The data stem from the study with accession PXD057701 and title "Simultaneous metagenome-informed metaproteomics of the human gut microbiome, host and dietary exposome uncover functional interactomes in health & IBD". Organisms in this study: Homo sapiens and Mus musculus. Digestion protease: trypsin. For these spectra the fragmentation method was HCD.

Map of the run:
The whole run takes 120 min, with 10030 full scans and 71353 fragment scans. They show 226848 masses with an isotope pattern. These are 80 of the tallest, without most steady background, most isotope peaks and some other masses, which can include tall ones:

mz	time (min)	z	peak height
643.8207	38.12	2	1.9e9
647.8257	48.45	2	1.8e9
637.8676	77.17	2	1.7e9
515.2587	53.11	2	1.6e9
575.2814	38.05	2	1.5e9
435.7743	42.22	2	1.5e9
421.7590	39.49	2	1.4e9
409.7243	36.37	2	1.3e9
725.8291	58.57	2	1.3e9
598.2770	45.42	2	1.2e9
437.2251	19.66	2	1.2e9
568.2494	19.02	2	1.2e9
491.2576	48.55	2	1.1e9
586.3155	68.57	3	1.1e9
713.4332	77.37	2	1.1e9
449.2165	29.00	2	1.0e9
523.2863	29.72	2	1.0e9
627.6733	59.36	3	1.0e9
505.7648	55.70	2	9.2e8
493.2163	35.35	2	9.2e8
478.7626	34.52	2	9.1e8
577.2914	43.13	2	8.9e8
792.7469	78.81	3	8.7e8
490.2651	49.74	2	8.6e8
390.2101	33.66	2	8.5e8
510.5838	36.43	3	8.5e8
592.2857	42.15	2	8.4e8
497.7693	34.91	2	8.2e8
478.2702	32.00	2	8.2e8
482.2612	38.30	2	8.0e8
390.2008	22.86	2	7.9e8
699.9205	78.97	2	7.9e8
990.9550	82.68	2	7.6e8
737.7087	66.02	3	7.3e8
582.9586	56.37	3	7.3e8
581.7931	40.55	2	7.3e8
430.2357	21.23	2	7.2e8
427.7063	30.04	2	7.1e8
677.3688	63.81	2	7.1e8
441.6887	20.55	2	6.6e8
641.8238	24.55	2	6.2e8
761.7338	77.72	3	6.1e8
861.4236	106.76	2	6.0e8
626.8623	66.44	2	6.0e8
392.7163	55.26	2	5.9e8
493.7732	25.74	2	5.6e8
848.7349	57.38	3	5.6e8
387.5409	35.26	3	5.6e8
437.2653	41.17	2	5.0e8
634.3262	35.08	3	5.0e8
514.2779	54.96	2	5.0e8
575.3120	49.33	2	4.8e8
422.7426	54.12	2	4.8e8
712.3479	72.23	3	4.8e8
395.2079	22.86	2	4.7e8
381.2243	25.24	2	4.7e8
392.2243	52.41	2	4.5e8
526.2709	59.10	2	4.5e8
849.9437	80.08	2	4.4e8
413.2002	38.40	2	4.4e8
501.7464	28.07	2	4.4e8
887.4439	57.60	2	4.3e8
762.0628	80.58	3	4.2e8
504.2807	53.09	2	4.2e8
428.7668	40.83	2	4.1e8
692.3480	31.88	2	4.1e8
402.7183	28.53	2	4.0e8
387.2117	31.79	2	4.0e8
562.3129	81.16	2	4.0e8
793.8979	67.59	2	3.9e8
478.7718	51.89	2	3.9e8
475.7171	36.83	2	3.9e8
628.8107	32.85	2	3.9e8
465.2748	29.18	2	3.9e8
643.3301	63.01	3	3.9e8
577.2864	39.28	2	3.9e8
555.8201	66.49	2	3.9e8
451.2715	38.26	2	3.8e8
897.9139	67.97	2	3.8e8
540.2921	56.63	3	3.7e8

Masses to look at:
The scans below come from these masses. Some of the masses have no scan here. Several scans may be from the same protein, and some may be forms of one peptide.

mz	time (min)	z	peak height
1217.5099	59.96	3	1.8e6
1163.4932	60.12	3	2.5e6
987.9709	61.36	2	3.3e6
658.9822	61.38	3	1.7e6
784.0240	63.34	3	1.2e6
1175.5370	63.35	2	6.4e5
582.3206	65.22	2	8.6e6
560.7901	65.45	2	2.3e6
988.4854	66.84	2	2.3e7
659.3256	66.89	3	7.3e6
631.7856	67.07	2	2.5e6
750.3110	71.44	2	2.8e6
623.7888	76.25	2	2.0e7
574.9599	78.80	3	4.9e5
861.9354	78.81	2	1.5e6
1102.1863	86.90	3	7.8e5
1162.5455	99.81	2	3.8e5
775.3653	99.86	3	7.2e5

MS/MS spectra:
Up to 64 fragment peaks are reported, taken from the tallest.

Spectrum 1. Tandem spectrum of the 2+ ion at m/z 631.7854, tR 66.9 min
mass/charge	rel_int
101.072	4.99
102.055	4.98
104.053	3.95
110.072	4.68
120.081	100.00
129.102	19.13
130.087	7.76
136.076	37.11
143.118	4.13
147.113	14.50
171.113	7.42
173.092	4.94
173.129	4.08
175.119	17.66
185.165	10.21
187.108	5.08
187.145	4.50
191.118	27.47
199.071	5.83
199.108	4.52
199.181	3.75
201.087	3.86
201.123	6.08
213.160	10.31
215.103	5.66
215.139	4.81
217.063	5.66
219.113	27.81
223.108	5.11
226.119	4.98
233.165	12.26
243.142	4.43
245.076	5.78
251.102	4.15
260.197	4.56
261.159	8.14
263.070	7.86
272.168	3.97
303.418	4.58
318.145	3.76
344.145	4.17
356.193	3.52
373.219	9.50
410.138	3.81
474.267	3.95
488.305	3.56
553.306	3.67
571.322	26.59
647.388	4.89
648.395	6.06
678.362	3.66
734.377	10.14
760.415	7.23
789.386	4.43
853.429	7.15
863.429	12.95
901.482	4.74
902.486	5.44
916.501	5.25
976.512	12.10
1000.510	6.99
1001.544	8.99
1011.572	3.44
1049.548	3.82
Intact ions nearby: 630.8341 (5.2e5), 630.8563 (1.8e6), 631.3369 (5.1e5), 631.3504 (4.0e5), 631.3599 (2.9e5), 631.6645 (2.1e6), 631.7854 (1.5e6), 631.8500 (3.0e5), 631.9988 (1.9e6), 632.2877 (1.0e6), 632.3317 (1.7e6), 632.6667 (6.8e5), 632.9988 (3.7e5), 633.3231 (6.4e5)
Best match: M[Oxidation]DFSDYDLLK
ID confidence: 0.99
From: Meprin A subunit beta (Mep1b, Q61847, Mus musculus)
Interpreted peaks:
mz,ion
104.053,Imm-M
120.081,Imm-F
129.102,y1-H2O+
130.087,y1-NH3+
136.076,Imm-Y
147.113,y1+
199.071,b2-CH4SO+
260.197,y2+
263.070,b2+
410.138,b3+
488.305,y4+
853.429,y7+
1000.510,y8+

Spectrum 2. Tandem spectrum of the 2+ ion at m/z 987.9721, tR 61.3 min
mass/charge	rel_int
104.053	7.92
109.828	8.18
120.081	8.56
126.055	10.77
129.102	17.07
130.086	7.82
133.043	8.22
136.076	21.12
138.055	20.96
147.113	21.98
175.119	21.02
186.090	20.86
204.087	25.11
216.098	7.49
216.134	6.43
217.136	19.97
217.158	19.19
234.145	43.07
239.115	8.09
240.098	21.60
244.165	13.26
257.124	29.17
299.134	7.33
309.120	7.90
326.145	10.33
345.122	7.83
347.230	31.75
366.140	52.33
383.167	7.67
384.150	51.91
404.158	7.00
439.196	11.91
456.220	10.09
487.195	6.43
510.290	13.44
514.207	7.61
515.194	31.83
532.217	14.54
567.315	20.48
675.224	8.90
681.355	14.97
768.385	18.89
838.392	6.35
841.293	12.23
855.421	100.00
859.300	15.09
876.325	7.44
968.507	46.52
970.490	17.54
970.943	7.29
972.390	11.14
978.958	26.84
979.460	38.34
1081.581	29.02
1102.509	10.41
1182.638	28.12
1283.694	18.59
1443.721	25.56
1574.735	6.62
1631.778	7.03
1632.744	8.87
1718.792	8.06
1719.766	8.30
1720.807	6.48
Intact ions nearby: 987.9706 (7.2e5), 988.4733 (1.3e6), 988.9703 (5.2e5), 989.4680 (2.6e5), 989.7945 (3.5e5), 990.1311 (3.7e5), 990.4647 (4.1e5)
Best match: QGASGMC[Carbamidomethyl]TTLISSNGYLSK
ID confidence: 0.99
From: Polymeric immunoglobulin receptor (Pigr, O70570, Mus musculus)
Interpreted peaks:
mz,ion
104.053,Imm-M
129.102,y1-H2O+
130.086,y1-NH3+
133.043,Imm-C(cam)
136.076,Imm-Y
147.113,y1+
186.090,b2+
216.098,internal GAS
216.134,y2-H2O+
234.145,y2+
239.115,b3-H2O+
240.098,b3-NH3+
257.124,b3+
326.145,b4-H2O+
347.230,y3+
383.167,b5-H2O+
384.150,b5-NH3+
510.290,y4+
514.207,b6-H2O+
515.194,b6-NH3+
532.217,b6+
567.315,y5+
675.224,b7-NH3+
681.355,y6+
768.385,y7+
838.392,y8-NH3+
855.421,y8+
876.325,b9-H2O+
968.507,y9+
978.958,p-H2O++
979.460,p-NH3++
1081.581,y10+
1102.509,b11-H2O+
1182.638,y11+
1283.694,y12+
1443.721,y13+
1574.735,y14+
1631.778,y15+
1718.792,y16+

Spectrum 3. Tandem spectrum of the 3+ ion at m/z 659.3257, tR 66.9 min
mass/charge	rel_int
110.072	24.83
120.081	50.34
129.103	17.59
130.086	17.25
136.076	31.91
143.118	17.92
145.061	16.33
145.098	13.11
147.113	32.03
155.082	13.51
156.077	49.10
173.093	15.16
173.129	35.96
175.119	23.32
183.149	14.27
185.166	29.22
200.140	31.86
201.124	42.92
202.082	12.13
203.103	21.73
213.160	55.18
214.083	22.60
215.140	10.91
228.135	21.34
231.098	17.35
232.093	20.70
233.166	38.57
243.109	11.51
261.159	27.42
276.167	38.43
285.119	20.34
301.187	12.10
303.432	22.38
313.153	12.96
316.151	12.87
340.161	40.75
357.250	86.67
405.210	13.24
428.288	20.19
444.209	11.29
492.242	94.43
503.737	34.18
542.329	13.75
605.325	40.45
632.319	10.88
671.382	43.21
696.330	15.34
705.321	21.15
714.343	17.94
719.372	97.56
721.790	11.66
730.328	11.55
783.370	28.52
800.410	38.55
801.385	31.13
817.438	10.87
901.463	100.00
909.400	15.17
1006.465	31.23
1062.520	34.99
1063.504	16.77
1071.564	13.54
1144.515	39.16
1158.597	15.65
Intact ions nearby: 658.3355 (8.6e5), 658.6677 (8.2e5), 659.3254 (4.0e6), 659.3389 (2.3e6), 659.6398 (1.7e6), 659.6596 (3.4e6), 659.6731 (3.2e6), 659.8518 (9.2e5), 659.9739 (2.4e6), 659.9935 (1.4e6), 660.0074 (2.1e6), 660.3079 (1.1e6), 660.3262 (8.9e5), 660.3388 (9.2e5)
Best match: GPGTSSGGLSIDDINLSETR
ID confidence: 0.99
From: Meprin A subunit beta (Mep1b, Q61847, Mus musculus)
Interpreted peaks:
mz,ion
155.082,b2+
175.119,y1+
202.082,internal SGG
214.083,internal SSG-H2O
228.135,internal GGL
232.093,internal SSG
276.167,y2+
313.153,b4+
316.151,internal SID
405.210,y3+
444.209,internal NLSE
492.242,y4+
605.325,y5+
696.330,b9-H2O+
714.343,b9+
719.372,y6+
783.370,b10-H2O+
801.385,b10+
1062.520,y9+
1144.515,b13+

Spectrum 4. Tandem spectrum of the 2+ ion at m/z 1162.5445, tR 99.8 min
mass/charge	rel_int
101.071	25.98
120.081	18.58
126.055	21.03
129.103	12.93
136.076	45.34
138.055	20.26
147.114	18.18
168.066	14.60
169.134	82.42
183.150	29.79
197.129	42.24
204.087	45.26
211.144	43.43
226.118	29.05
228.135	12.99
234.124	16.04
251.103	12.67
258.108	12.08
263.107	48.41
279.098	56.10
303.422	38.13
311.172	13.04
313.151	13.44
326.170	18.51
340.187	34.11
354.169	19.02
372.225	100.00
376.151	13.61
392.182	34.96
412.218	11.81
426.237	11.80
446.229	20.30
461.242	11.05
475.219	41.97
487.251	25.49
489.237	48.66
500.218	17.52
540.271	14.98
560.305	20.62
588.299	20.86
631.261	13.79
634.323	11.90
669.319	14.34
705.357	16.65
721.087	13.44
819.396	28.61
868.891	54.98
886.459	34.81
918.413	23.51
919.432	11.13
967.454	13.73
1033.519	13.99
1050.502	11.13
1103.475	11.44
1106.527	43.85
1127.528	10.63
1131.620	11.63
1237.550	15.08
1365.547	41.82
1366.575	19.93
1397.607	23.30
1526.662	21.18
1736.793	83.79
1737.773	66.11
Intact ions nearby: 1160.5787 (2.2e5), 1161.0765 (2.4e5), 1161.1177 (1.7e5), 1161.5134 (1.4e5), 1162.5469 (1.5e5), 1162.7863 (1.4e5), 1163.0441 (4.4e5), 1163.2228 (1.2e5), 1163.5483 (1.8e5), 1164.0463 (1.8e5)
Best match: YDLPVPLEC[Carbamidomethyl]MGMVNAFDPQK
ID confidence: 0.99
From: Serpin B10 (Serpinb3c, A2RSF9, Mus musculus)
Interpreted peaks:
mz,ion
101.071,Imm-Q
120.081,Imm-F
129.103,y1-H2O+
136.076,Imm-Y
147.114,y1+
169.134,internal PV-CO
183.150,internal LP-CO
197.129,internal PV
211.144,internal LP
226.118,internal PQ
251.103,a2+
279.098,b2+
326.170,internal DLP
340.187,internal PLE
372.225,y3+
392.182,b3+
461.242,a4+
487.251,y4+
489.237,b4+
500.218,internal PLEC[Carbamidomethyl]
560.305,a5+
588.299,b5+
631.261,internal PLEC[Carbamidomethyl]M
634.323,y5+
705.357,y6+
819.396,y7+
868.891,y15++
918.413,y16++
1106.527,y10+
1237.550,y11+
1397.607,y12+
1526.662,y13+
1736.793,y15+

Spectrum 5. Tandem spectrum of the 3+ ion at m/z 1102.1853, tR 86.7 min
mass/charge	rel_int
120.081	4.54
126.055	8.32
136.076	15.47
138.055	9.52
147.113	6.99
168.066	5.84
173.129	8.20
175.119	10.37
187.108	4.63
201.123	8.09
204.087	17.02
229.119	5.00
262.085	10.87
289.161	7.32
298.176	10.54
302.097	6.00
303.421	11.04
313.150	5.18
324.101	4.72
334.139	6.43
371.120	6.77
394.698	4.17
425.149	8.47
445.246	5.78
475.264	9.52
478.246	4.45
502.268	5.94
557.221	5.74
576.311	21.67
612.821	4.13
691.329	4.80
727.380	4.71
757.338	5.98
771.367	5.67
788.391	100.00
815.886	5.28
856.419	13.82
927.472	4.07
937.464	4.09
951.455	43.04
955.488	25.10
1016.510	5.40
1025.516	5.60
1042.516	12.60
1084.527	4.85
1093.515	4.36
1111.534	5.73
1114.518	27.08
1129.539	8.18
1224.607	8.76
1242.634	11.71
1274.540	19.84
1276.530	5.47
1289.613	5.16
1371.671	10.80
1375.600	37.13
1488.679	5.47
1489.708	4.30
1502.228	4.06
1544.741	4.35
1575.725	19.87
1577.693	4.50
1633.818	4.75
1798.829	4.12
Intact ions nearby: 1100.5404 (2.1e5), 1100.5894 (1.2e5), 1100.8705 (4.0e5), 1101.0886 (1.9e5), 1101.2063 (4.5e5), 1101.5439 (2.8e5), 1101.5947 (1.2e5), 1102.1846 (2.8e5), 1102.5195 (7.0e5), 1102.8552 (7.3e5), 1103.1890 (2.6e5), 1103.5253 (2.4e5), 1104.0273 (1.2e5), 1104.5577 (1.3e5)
Best match: SPIFGPQEVSSIEGDSVSITC[Carbamidomethyl]YYPDTSVNR
ID confidence: 0.99
From: Polymeric immunoglobulin receptor (Pigr, O70570, Mus musculus)
Interpreted peaks:
mz,ion
120.081,Imm-F
136.076,Imm-Y
173.129,internal SI-CO
175.119,y1+
187.108,internal VS
201.123,internal SI
229.119,internal EV
262.085,internal TC[Carbamidomethyl]
289.161,y2+
298.176,b3+
302.097,internal EGD
324.101,internal C[Carbamidomethyl]Y
394.698,y7++
425.149,internal TC[Carbamidomethyl]Y
445.246,b4+
475.264,y4+
502.268,b5+
576.311,y5+
691.329,y6+
727.380,b7+
771.367,y7-NH3+
788.391,y7+
856.419,b8+
937.464,b9-H2O+
951.455,y8+
955.488,b9+
1042.516,b10+
1111.534,b11-H2O+
1114.518,y9+
1129.539,b11+
1224.607,b12-H2O+
1242.634,b12+
1274.540,y10+
1371.671,b13+
1375.600,y11+
1488.679,y12+
1575.725,y13+
1798.829,b18-H2O+

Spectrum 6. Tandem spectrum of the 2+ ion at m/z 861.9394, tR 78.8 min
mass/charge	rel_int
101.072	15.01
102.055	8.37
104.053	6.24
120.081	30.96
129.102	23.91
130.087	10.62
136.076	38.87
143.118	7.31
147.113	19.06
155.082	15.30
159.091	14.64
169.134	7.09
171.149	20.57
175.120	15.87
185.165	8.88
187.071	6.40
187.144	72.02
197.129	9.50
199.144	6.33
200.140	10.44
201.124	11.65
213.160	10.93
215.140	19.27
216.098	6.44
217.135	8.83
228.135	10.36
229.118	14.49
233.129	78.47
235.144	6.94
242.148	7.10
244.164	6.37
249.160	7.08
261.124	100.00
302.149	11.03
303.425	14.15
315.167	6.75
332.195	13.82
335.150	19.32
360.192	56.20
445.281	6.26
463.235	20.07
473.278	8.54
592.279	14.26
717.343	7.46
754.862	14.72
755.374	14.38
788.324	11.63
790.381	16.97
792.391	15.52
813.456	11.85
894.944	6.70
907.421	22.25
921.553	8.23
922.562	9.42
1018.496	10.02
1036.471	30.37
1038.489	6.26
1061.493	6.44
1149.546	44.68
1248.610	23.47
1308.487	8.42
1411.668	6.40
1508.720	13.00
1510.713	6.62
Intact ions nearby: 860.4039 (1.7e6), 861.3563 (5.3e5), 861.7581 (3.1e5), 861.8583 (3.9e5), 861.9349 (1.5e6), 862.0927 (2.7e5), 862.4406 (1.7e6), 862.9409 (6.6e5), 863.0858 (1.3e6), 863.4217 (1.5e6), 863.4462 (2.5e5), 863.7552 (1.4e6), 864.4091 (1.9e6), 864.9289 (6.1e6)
Best match: TIPYVLEDSLEMNAK
ID confidence: 0.99
From: Meprin A subunit beta (Mep1b, Q61847, Mus musculus)
Interpreted peaks:
mz,ion
102.055,Imm-E
104.053,Imm-M
129.102,y1-H2O+
130.087,y1-NH3+
136.076,Imm-Y
147.113,y1+
187.144,a2+
197.129,b2-H2O+
200.140,y2-H2O+
201.124,y2-NH3+
215.140,b2+
315.167,y3-NH3+
332.195,y3+
360.192,internal PYV
463.235,y4+
473.278,internal IPYV
592.279,y5+
717.343,internal PYVLED
754.862,y13++
792.391,y7+
907.421,y8+
1018.496,b9+
1036.471,y9+
1149.546,y10+
1248.610,y11+
1411.668,y12+
1508.720,y13+

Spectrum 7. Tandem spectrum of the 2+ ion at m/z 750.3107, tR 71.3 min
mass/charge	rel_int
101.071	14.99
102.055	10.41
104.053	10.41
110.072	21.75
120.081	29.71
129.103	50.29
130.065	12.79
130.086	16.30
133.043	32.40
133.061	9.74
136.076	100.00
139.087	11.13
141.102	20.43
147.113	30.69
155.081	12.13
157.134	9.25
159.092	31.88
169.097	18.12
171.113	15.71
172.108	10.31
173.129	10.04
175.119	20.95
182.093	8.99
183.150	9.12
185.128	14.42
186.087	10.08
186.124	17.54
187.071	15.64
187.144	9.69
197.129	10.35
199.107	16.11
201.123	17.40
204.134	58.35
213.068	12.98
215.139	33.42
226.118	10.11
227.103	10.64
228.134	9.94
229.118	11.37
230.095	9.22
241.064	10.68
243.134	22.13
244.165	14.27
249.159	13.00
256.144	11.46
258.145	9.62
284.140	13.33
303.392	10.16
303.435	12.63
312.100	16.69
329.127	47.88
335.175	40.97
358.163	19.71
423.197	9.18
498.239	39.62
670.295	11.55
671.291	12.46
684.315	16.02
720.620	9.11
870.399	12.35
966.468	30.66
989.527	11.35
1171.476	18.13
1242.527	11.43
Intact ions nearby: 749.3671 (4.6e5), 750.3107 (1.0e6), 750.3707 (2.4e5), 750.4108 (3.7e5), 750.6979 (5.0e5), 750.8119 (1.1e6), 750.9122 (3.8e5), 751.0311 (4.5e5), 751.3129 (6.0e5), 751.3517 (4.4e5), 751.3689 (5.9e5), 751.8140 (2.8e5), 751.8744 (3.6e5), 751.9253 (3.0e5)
Best match: C[Carbamidomethyl]PAGEDWWYMGK
ID confidence: 0.99
From: Meprin A subunit beta (Mep1b, Q61847, Mus musculus)
Interpreted peaks:
mz,ion
102.055,Imm-E
104.053,Imm-M
129.103,y1-H2O+
130.086,y1-NH3+
133.043,a1+
136.076,Imm-Y
141.102,internal PA-CO
147.113,y1+
159.092,Imm-W
169.097,internal PA
186.124,y2-H2O+
187.071,internal GE
204.134,y2+
226.118,internal PAG
230.095,a2+
329.127,b3+
335.175,y3+
498.239,y4+
670.295,y11++
684.315,y5+
870.399,y6+
1242.527,y10+

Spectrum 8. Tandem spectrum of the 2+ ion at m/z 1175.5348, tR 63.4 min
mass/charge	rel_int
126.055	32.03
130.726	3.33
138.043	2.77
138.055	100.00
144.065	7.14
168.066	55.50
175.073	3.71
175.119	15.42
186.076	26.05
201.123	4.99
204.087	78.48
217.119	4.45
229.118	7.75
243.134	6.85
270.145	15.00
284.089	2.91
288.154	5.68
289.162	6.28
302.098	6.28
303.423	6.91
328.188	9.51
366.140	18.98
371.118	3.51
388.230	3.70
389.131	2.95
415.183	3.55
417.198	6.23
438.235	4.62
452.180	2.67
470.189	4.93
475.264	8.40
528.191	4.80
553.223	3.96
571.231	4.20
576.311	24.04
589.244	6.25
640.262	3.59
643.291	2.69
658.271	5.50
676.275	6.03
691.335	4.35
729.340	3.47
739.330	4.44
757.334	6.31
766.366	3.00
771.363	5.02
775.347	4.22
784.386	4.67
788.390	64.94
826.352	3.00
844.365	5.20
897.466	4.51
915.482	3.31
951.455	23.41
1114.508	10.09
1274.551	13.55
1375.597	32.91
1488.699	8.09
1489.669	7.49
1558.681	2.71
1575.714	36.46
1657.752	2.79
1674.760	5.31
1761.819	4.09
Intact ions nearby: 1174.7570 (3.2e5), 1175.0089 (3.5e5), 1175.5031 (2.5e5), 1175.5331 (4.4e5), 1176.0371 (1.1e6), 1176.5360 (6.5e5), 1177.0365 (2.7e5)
Relative to scan 5, this peptide measures about 954.48 Da lighter. Shared peaks include scan 5's y6+, y7+, y8+, y9+, y10+, y11+, y12+ and y13+. Moved by the same mass: scan 5's b12+ to 288.154 (b3+ here), b13+ to 417.198 (b4+ here).
Best match: SSIEGDSVSITC[Carbamidomethyl]YYPDTSVNR
ID confidence: 0.99
From: Polymeric immunoglobulin receptor (Pigr, O70570, Mus musculus)
Interpreted peaks:
mz,ion
175.073,b2+
175.119,y1+
201.123,internal SI
243.134,internal IE
270.145,b3-H2O+
284.089,internal EGD-H2O
288.154,b3+
289.162,y2+
302.098,internal EGD
388.230,y3+
389.131,internal EGDS
415.183,internal IEGD
417.198,b4+
475.264,y4+
571.231,b6-H2O+
576.311,y5+
589.244,b6+
658.271,b7-H2O+
676.275,b7+
691.335,y6+
757.334,b8-H2O+
771.363,y7-NH3+
775.347,b8+
788.390,y7+
844.365,b9-H2O+
951.455,y8+
1114.508,y9+
1274.551,y10+
1375.597,y11+
1488.699,y12+
1558.681,y13-NH3+
1575.714,y13+
1657.752,y14-NH3+
1674.760,y14+
1761.819,y15+

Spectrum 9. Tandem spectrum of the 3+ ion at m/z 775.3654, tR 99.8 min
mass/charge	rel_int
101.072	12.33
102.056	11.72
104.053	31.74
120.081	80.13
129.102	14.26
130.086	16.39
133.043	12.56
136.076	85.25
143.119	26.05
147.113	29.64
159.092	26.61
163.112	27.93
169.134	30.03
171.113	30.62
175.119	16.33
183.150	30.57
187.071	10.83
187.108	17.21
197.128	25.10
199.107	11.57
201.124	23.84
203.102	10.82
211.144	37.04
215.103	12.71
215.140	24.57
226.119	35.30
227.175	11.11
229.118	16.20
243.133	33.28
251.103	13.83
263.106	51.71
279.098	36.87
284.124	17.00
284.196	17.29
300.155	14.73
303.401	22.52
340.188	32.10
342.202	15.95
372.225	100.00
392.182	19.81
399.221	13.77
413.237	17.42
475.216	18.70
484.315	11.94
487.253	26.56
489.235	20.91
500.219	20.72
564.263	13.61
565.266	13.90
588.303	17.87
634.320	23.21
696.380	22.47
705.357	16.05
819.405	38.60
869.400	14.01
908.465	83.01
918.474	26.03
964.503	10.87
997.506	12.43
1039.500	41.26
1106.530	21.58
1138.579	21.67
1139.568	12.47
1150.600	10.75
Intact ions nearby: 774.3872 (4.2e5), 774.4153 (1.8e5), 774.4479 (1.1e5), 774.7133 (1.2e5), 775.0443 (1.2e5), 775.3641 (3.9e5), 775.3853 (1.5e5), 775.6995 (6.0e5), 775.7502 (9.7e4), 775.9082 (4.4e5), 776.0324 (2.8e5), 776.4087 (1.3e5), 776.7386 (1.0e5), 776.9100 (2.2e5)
Same neutral mass as scan 4, at another charge and at about the same time. The peaks in common include scan 4's b5+, y1+, y3+, y4+, y5+, y6+, y7+ and y10+.
Best match: YDLPVPLEC[Carbamidomethyl]MGMVNAFDPQK
ID confidence: 0.99
From: Serpin B10 (Serpinb3c, A2RSF9, Mus musculus)
Interpreted peaks:
mz,ion
101.072,Imm-Q
102.056,Imm-E
104.053,Imm-M
120.081,Imm-F
129.102,y1-H2O+
130.086,y1-NH3+
133.043,Imm-C(cam)
136.076,Imm-Y
147.113,y1+
251.103,a2+
279.098,b2+
340.188,internal PLE
372.225,y3+
392.182,b3+
487.253,y4+
489.235,b4+
500.219,internal PLEC[Carbamidomethyl]
588.303,b5+
634.320,y5+
705.357,y6+
819.405,y7+
918.474,y8+
1106.530,y10+

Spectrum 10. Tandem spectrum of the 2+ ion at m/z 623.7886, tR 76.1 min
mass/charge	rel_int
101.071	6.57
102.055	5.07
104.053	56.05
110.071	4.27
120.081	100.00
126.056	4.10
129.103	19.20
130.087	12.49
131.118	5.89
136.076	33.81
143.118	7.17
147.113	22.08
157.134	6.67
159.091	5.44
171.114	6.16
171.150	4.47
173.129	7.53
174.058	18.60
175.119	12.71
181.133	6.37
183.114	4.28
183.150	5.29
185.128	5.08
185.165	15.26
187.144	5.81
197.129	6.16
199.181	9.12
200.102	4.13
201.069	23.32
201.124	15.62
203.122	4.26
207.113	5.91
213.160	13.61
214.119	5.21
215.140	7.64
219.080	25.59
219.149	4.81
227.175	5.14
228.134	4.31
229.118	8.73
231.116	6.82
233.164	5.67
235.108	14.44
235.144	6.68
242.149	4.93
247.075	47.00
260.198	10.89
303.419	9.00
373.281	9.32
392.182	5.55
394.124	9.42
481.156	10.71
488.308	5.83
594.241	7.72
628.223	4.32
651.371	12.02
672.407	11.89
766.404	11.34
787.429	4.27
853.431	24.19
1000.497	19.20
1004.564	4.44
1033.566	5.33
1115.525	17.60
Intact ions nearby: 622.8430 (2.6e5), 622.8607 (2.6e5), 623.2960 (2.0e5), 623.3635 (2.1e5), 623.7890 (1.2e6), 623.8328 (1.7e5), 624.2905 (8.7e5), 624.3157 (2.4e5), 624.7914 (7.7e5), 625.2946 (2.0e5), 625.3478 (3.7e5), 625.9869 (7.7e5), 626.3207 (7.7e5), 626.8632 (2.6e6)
Compared with scan 1, the neutral mass is about 15.99 Da lighter. The peaks in common include that scan's y1+, y2+, y4+, y7+ and y8+. Moved by the same mass: that scan's b2+ to 247.075.
Best match: MDFSDYDLLK
ID confidence: 0.99
From: Meprin A subunit beta (Mep1b, Q61847, Mus musculus)
Interpreted peaks:
mz,ion
104.053,Imm-M
120.081,Imm-F
129.103,y1-H2O+
130.087,y1-NH3+
136.076,Imm-Y
147.113,y1+
199.181,internal LL-CO
201.124,internal DL-CO
207.113,internal FS-CO
219.080,a2+
227.175,internal LL
229.118,internal DL
235.108,internal FS
247.075,b2+
260.198,y2+
373.281,y3+
392.182,internal YDL
394.124,internal DYD
481.156,internal SDYD
488.308,y4+
651.371,y5+
766.404,y6+
853.431,y7+
1000.497,y8+
1115.525,y9+

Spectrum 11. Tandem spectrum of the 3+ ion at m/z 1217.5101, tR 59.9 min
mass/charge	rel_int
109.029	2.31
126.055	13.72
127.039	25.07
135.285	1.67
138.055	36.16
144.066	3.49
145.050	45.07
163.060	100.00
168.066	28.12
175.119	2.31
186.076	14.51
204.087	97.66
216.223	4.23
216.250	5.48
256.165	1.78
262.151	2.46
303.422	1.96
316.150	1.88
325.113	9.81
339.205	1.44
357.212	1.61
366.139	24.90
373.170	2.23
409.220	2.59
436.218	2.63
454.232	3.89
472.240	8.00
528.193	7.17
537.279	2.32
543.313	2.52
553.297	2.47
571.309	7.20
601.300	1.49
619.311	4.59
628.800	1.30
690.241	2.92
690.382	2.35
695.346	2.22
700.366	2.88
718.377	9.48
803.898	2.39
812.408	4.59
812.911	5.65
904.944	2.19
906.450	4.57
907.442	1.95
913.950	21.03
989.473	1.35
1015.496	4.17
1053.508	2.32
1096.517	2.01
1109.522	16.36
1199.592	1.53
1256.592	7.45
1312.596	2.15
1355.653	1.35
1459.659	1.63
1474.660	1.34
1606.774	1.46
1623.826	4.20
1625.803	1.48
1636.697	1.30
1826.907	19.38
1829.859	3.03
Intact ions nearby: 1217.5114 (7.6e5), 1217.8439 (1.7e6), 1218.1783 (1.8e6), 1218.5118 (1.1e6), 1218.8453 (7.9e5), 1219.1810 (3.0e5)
Best match: VGVTDVFPN[Glycan:HexNAc2Hex10]GTQFSR
ID confidence: 0.90
From: Meprin A subunit beta (Mep1b, Q61847, Mus musculus)
Interpreted peaks:
mz,ion
138.055,HexNAc fragment
144.066,HexNAc fragment
168.066,HexNAc-2H2O
175.119,y1+
186.076,HexNAc-H2O
204.087,HexNAc
256.165,b3+
262.151,y2+
316.150,internal VTD
339.205,b4-H2O+
357.212,b4+
366.139,HexHexNAc
373.170,internal GVTD
409.220,y3+
454.232,b5-H2O+
472.240,b5+
528.193,Hex2HexNAc
537.279,y4+
543.313,a6+
553.297,b6-H2O+
571.309,b6+
690.382,a7+
695.346,y6+
700.366,b7-H2O+
718.377,b7+
812.408,Y0++
812.911,Y0++ isotope
906.450,y8+
913.950,Y1++
1015.496,Y2++
1053.508,y9+
1096.517,Y3++
1623.826,Y0+
1826.907,Y1+

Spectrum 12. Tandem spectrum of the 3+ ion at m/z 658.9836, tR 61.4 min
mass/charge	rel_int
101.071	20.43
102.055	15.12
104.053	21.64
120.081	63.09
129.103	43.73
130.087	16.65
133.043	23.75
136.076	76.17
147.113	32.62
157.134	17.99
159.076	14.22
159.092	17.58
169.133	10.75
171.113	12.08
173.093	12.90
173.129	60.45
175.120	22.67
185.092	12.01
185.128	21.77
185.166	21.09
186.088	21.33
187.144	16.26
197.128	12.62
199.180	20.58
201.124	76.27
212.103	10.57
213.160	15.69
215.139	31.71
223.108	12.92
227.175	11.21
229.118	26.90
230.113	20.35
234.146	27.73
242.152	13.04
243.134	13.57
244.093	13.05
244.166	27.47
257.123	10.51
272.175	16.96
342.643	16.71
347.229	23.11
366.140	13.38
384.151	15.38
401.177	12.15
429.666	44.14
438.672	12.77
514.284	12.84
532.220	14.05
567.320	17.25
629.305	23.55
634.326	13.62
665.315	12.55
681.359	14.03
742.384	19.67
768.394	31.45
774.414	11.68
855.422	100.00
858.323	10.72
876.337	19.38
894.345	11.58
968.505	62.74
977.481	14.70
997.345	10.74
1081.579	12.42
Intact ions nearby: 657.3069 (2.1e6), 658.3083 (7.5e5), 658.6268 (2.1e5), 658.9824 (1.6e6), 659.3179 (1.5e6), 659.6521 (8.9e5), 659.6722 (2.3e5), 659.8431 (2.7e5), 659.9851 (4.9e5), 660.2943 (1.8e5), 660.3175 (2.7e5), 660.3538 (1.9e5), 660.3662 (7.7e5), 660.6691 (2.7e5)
The same neutral mass as scan 2, at another charge and at about the same time. Recurring here: that scan's y2+, y3+, y5+, y6+, y7+, y8+, y9+ and y10+.
Best match: QGASGMC[Carbamidomethyl]TTLISSNGYLSK
ID confidence: 0.99
From: Polymeric immunoglobulin receptor (Pigr, O70570, Mus musculus)
Interpreted peaks:
mz,ion
101.071,a1+
104.053,Imm-M
129.103,y1-H2O+
130.087,y1-NH3+
133.043,Imm-C(cam)
136.076,Imm-Y
147.113,y1+
186.088,b2+
234.146,y2+
257.123,b3+
347.229,y3+
384.151,b5-NH3+
401.177,b5+
532.220,b6+
567.320,y5+
681.359,y6+
768.394,y7+
855.422,y8+
876.337,b9-H2O+
894.345,b9+
968.505,y9+
1081.579,y10+

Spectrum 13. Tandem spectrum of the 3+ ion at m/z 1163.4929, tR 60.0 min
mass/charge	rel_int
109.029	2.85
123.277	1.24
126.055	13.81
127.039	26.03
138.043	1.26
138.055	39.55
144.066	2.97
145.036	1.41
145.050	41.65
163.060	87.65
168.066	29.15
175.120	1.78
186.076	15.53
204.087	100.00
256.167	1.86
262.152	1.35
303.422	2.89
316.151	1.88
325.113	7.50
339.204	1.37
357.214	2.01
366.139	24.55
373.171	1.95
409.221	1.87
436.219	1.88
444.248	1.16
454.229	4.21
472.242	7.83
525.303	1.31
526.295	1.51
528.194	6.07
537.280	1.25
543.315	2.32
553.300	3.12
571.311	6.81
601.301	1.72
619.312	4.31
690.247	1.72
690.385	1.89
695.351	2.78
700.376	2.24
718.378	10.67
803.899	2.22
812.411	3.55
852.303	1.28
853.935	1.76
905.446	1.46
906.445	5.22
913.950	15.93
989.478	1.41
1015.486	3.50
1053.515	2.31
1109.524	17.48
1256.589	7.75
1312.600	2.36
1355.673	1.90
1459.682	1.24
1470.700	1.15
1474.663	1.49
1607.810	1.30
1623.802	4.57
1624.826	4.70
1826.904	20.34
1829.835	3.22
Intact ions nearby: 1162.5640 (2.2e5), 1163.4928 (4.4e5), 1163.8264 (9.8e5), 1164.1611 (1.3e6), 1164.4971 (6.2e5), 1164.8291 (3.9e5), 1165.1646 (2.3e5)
Best match: VGVTDVFPN[Glycan:HexNAc2Hex9]GTQFSR
ID confidence: 0.90
From: Meprin A subunit beta (Mep1b, Q61847, Mus musculus)
Interpreted peaks:
mz,ion
138.055,HexNAc fragment
144.066,HexNAc fragment
168.066,HexNAc-2H2O
175.120,y1+
186.076,HexNAc-H2O
204.087,HexNAc
256.167,b3+
262.152,y2+
316.151,internal VTD
339.204,b4-H2O+
357.214,b4+
366.139,HexHexNAc
373.171,internal GVTD
409.221,y3+
444.248,a5+
454.229,b5-H2O+
472.242,b5+
528.194,Hex2HexNAc
537.280,y4+
543.315,a6+
553.300,b6-H2O+
571.311,b6+
690.385,a7+
695.351,y6+
718.378,b7+
812.411,Y0++
906.445,y8+
913.950,Y1++
1015.486,Y2++
1053.515,y9+
1826.904,Y1+

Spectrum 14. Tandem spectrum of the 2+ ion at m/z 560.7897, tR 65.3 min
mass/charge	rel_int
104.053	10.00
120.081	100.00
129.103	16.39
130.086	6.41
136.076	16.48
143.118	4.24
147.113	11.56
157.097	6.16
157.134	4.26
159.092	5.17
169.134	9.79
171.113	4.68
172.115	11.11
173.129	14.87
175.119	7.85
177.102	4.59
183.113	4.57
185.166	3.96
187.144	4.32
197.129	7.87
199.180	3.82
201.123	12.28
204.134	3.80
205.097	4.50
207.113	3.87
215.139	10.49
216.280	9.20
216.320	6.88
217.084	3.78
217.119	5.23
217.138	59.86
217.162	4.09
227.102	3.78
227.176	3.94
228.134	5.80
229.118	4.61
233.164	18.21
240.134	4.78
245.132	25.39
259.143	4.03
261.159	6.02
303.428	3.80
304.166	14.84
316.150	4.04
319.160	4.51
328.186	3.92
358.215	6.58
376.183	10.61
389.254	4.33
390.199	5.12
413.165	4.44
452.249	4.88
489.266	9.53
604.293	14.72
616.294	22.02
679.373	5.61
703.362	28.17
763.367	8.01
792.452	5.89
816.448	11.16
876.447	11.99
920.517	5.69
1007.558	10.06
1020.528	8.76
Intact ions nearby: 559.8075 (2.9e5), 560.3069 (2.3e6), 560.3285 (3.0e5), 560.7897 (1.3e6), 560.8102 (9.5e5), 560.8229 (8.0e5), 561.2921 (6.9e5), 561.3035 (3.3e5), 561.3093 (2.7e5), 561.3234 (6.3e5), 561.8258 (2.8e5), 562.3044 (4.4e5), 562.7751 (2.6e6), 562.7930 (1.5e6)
Best match: MILFPEADGK
ID confidence: 0.99
From: Serpin B10 (Serpinb3c, A2RSF9, Mus musculus)
Interpreted peaks:
mz,ion
104.053,Imm-M
120.081,Imm-F
129.103,y1-H2O+
130.086,y1-NH3+
147.113,y1+
199.180,internal IL-CO
204.134,y2+
217.138,a2+
227.102,internal PE
227.176,internal IL
233.164,internal LF-CO
245.132,b2+
261.159,internal LF
319.160,y3+
358.215,b3+
390.199,y4+
413.165,internal PEAD
616.294,y6+
763.367,y7+
876.447,y8+

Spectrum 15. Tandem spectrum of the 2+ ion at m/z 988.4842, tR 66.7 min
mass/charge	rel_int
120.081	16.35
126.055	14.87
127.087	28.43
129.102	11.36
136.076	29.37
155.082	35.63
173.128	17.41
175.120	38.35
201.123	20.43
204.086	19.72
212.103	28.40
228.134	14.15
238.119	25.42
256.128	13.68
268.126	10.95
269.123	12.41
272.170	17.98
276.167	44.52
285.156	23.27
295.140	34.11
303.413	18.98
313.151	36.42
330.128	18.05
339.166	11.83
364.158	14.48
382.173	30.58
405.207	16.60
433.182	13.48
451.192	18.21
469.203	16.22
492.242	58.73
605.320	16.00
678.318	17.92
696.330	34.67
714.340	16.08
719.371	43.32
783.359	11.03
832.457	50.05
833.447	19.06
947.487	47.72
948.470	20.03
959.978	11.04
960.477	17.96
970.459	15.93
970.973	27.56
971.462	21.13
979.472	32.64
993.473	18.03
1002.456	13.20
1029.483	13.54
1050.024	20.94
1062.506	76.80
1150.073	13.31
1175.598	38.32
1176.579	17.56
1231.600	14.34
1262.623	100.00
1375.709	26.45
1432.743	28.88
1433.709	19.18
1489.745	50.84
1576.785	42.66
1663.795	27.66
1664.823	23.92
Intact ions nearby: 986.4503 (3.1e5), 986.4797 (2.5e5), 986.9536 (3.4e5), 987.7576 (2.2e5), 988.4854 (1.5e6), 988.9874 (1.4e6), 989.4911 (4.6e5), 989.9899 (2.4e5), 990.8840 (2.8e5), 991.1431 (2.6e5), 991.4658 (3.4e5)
The same neutral mass as scan 3, in a different charge state and at about the same time. The peaks in common include scan 3's b9+, y1+, y2+, y3+, y4+, y5+, y6+ and y9+.
Best match: GPGTSSGGLSIDDINLSETR
ID confidence: 0.99
From: Meprin A subunit beta (Mep1b, Q61847, Mus musculus)
Interpreted peaks:
mz,ion
127.087,a2+
155.082,b2+
173.128,internal LS-CO
175.120,y1+
201.123,internal LS
212.103,b3+
228.134,internal IN
238.119,internal PGT-H2O
256.128,internal PGT
276.167,y2+
285.156,a4+
295.140,b4-H2O+
313.151,b4+
382.173,b5-H2O+
405.207,y3+
469.203,b6-H2O+
492.242,y4+
605.320,y5+
696.330,b9-H2O+
714.340,b9+
719.371,y6+
783.359,b10-H2O+
832.457,y7+
947.487,y8+
959.978,y19++
960.477,y19++ isotope
979.472,p-H2O++
1029.483,b12+
1062.506,y9+
1175.598,y10+
1262.623,y11+
1375.709,y12+
1432.743,y13+
1489.745,y14+
1576.785,y15+
1663.795,y16+

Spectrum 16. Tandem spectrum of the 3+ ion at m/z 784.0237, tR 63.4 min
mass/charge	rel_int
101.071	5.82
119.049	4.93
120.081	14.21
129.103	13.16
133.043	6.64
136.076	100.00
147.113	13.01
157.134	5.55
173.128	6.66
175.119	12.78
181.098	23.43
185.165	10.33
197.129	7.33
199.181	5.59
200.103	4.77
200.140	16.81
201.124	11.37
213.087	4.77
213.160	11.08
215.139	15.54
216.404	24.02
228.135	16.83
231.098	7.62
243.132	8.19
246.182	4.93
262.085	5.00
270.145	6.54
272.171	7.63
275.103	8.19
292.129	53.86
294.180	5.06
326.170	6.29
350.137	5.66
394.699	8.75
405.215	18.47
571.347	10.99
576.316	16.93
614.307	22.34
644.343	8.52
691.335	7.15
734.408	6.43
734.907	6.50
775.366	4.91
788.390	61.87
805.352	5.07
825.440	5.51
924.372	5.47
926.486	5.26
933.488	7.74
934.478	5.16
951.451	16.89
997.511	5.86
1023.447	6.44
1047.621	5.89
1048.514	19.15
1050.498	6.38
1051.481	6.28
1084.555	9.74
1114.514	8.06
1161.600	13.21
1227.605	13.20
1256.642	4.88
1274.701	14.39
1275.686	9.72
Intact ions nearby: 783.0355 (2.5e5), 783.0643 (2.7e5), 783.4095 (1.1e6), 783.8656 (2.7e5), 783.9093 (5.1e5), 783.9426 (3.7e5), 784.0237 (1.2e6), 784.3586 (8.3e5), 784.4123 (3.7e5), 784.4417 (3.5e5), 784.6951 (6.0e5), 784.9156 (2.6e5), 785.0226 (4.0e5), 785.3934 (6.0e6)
The same neutral mass as scan 8, at another charge and at about the same time. The peaks in common include scan 8's y1+, y5+, y6+, y7+, y8+ and y9+.
Best match: SSIEGDSVSITC[Carbamidomethyl]YYPDTSVNR
ID confidence: 0.90
From: Polymeric immunoglobulin receptor (Pigr, O70570, Mus musculus)
Interpreted peaks:
mz,ion
133.043,Imm-C(cam)
136.076,Imm-Y
175.119,y1+
270.145,b3-H2O+
394.699,y7++
576.316,y5+
691.335,y6+
788.390,y7+
951.451,y8+
1023.447,y18-NH3++
1114.514,y9+

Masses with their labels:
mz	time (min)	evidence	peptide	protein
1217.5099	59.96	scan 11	VGVTDVFPN[Glycan:HexNAc2Hex10]GTQFSR	Mep1b
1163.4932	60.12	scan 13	VGVTDVFPN[Glycan:HexNAc2Hex9]GTQFSR	Mep1b
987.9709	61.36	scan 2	QGASGMC[Carbamidomethyl]TTLISSNGYLSK	Pigr
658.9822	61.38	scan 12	QGASGMC[Carbamidomethyl]TTLISSNGYLSK	Pigr
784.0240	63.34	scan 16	SSIEGDSVSITC[Carbamidomethyl]YYPDTSVNR	Pigr
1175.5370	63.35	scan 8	SSIEGDSVSITC[Carbamidomethyl]YYPDTSVNR	Pigr
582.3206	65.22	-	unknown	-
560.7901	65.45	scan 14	MILFPEADGK	Serpinb3c
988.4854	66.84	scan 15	GPGTSSGGLSIDDINLSETR	Mep1b
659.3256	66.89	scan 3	GPGTSSGGLSIDDINLSETR	Mep1b
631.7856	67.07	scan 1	M[Oxidation]DFSDYDLLK	Mep1b
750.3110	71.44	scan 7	C[Carbamidomethyl]PAGEDWWYMGK	Mep1b
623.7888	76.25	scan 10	MDFSDYDLLK	Mep1b
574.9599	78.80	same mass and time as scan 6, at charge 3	TIPYVLEDSLEMNAK	Mep1b
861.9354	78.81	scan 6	TIPYVLEDSLEMNAK	Mep1b
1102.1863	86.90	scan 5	SPIFGPQEVSSIEGDSVSITC[Carbamidomethyl]YYPDTSVNR	Pigr
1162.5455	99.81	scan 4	YDLPVPLEC[Carbamidomethyl]MGMVNAFDPQK	Serpinb3c
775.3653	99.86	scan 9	YDLPVPLEC[Carbamidomethyl]MGMVNAFDPQK	Serpinb3c

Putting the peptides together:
- Scans 1, 3, 6, 7, 10, 11, 13 and 15: 5 peptides of Meprin A subunit beta (Mep1b, Q61847, Mus musculus). These scans cover residues 75-89, 240-249, 408-427, 540-554 and 633-644 of its 704 residues.
- Scans 2, 5, 8, 12 and 16: 3 peptides of Polymeric immunoglobulin receptor (Pigr, O70570, Mus musculus). These scans cover residues 20-49 and 58-76 of its 771 residues.
- Scans 4, 9 and 14: 2 peptides of Serpin B10 (Serpinb3c, A2RSF9, Mus musculus). These scans cover residues 1-10 and 290-309 of its 386 residues.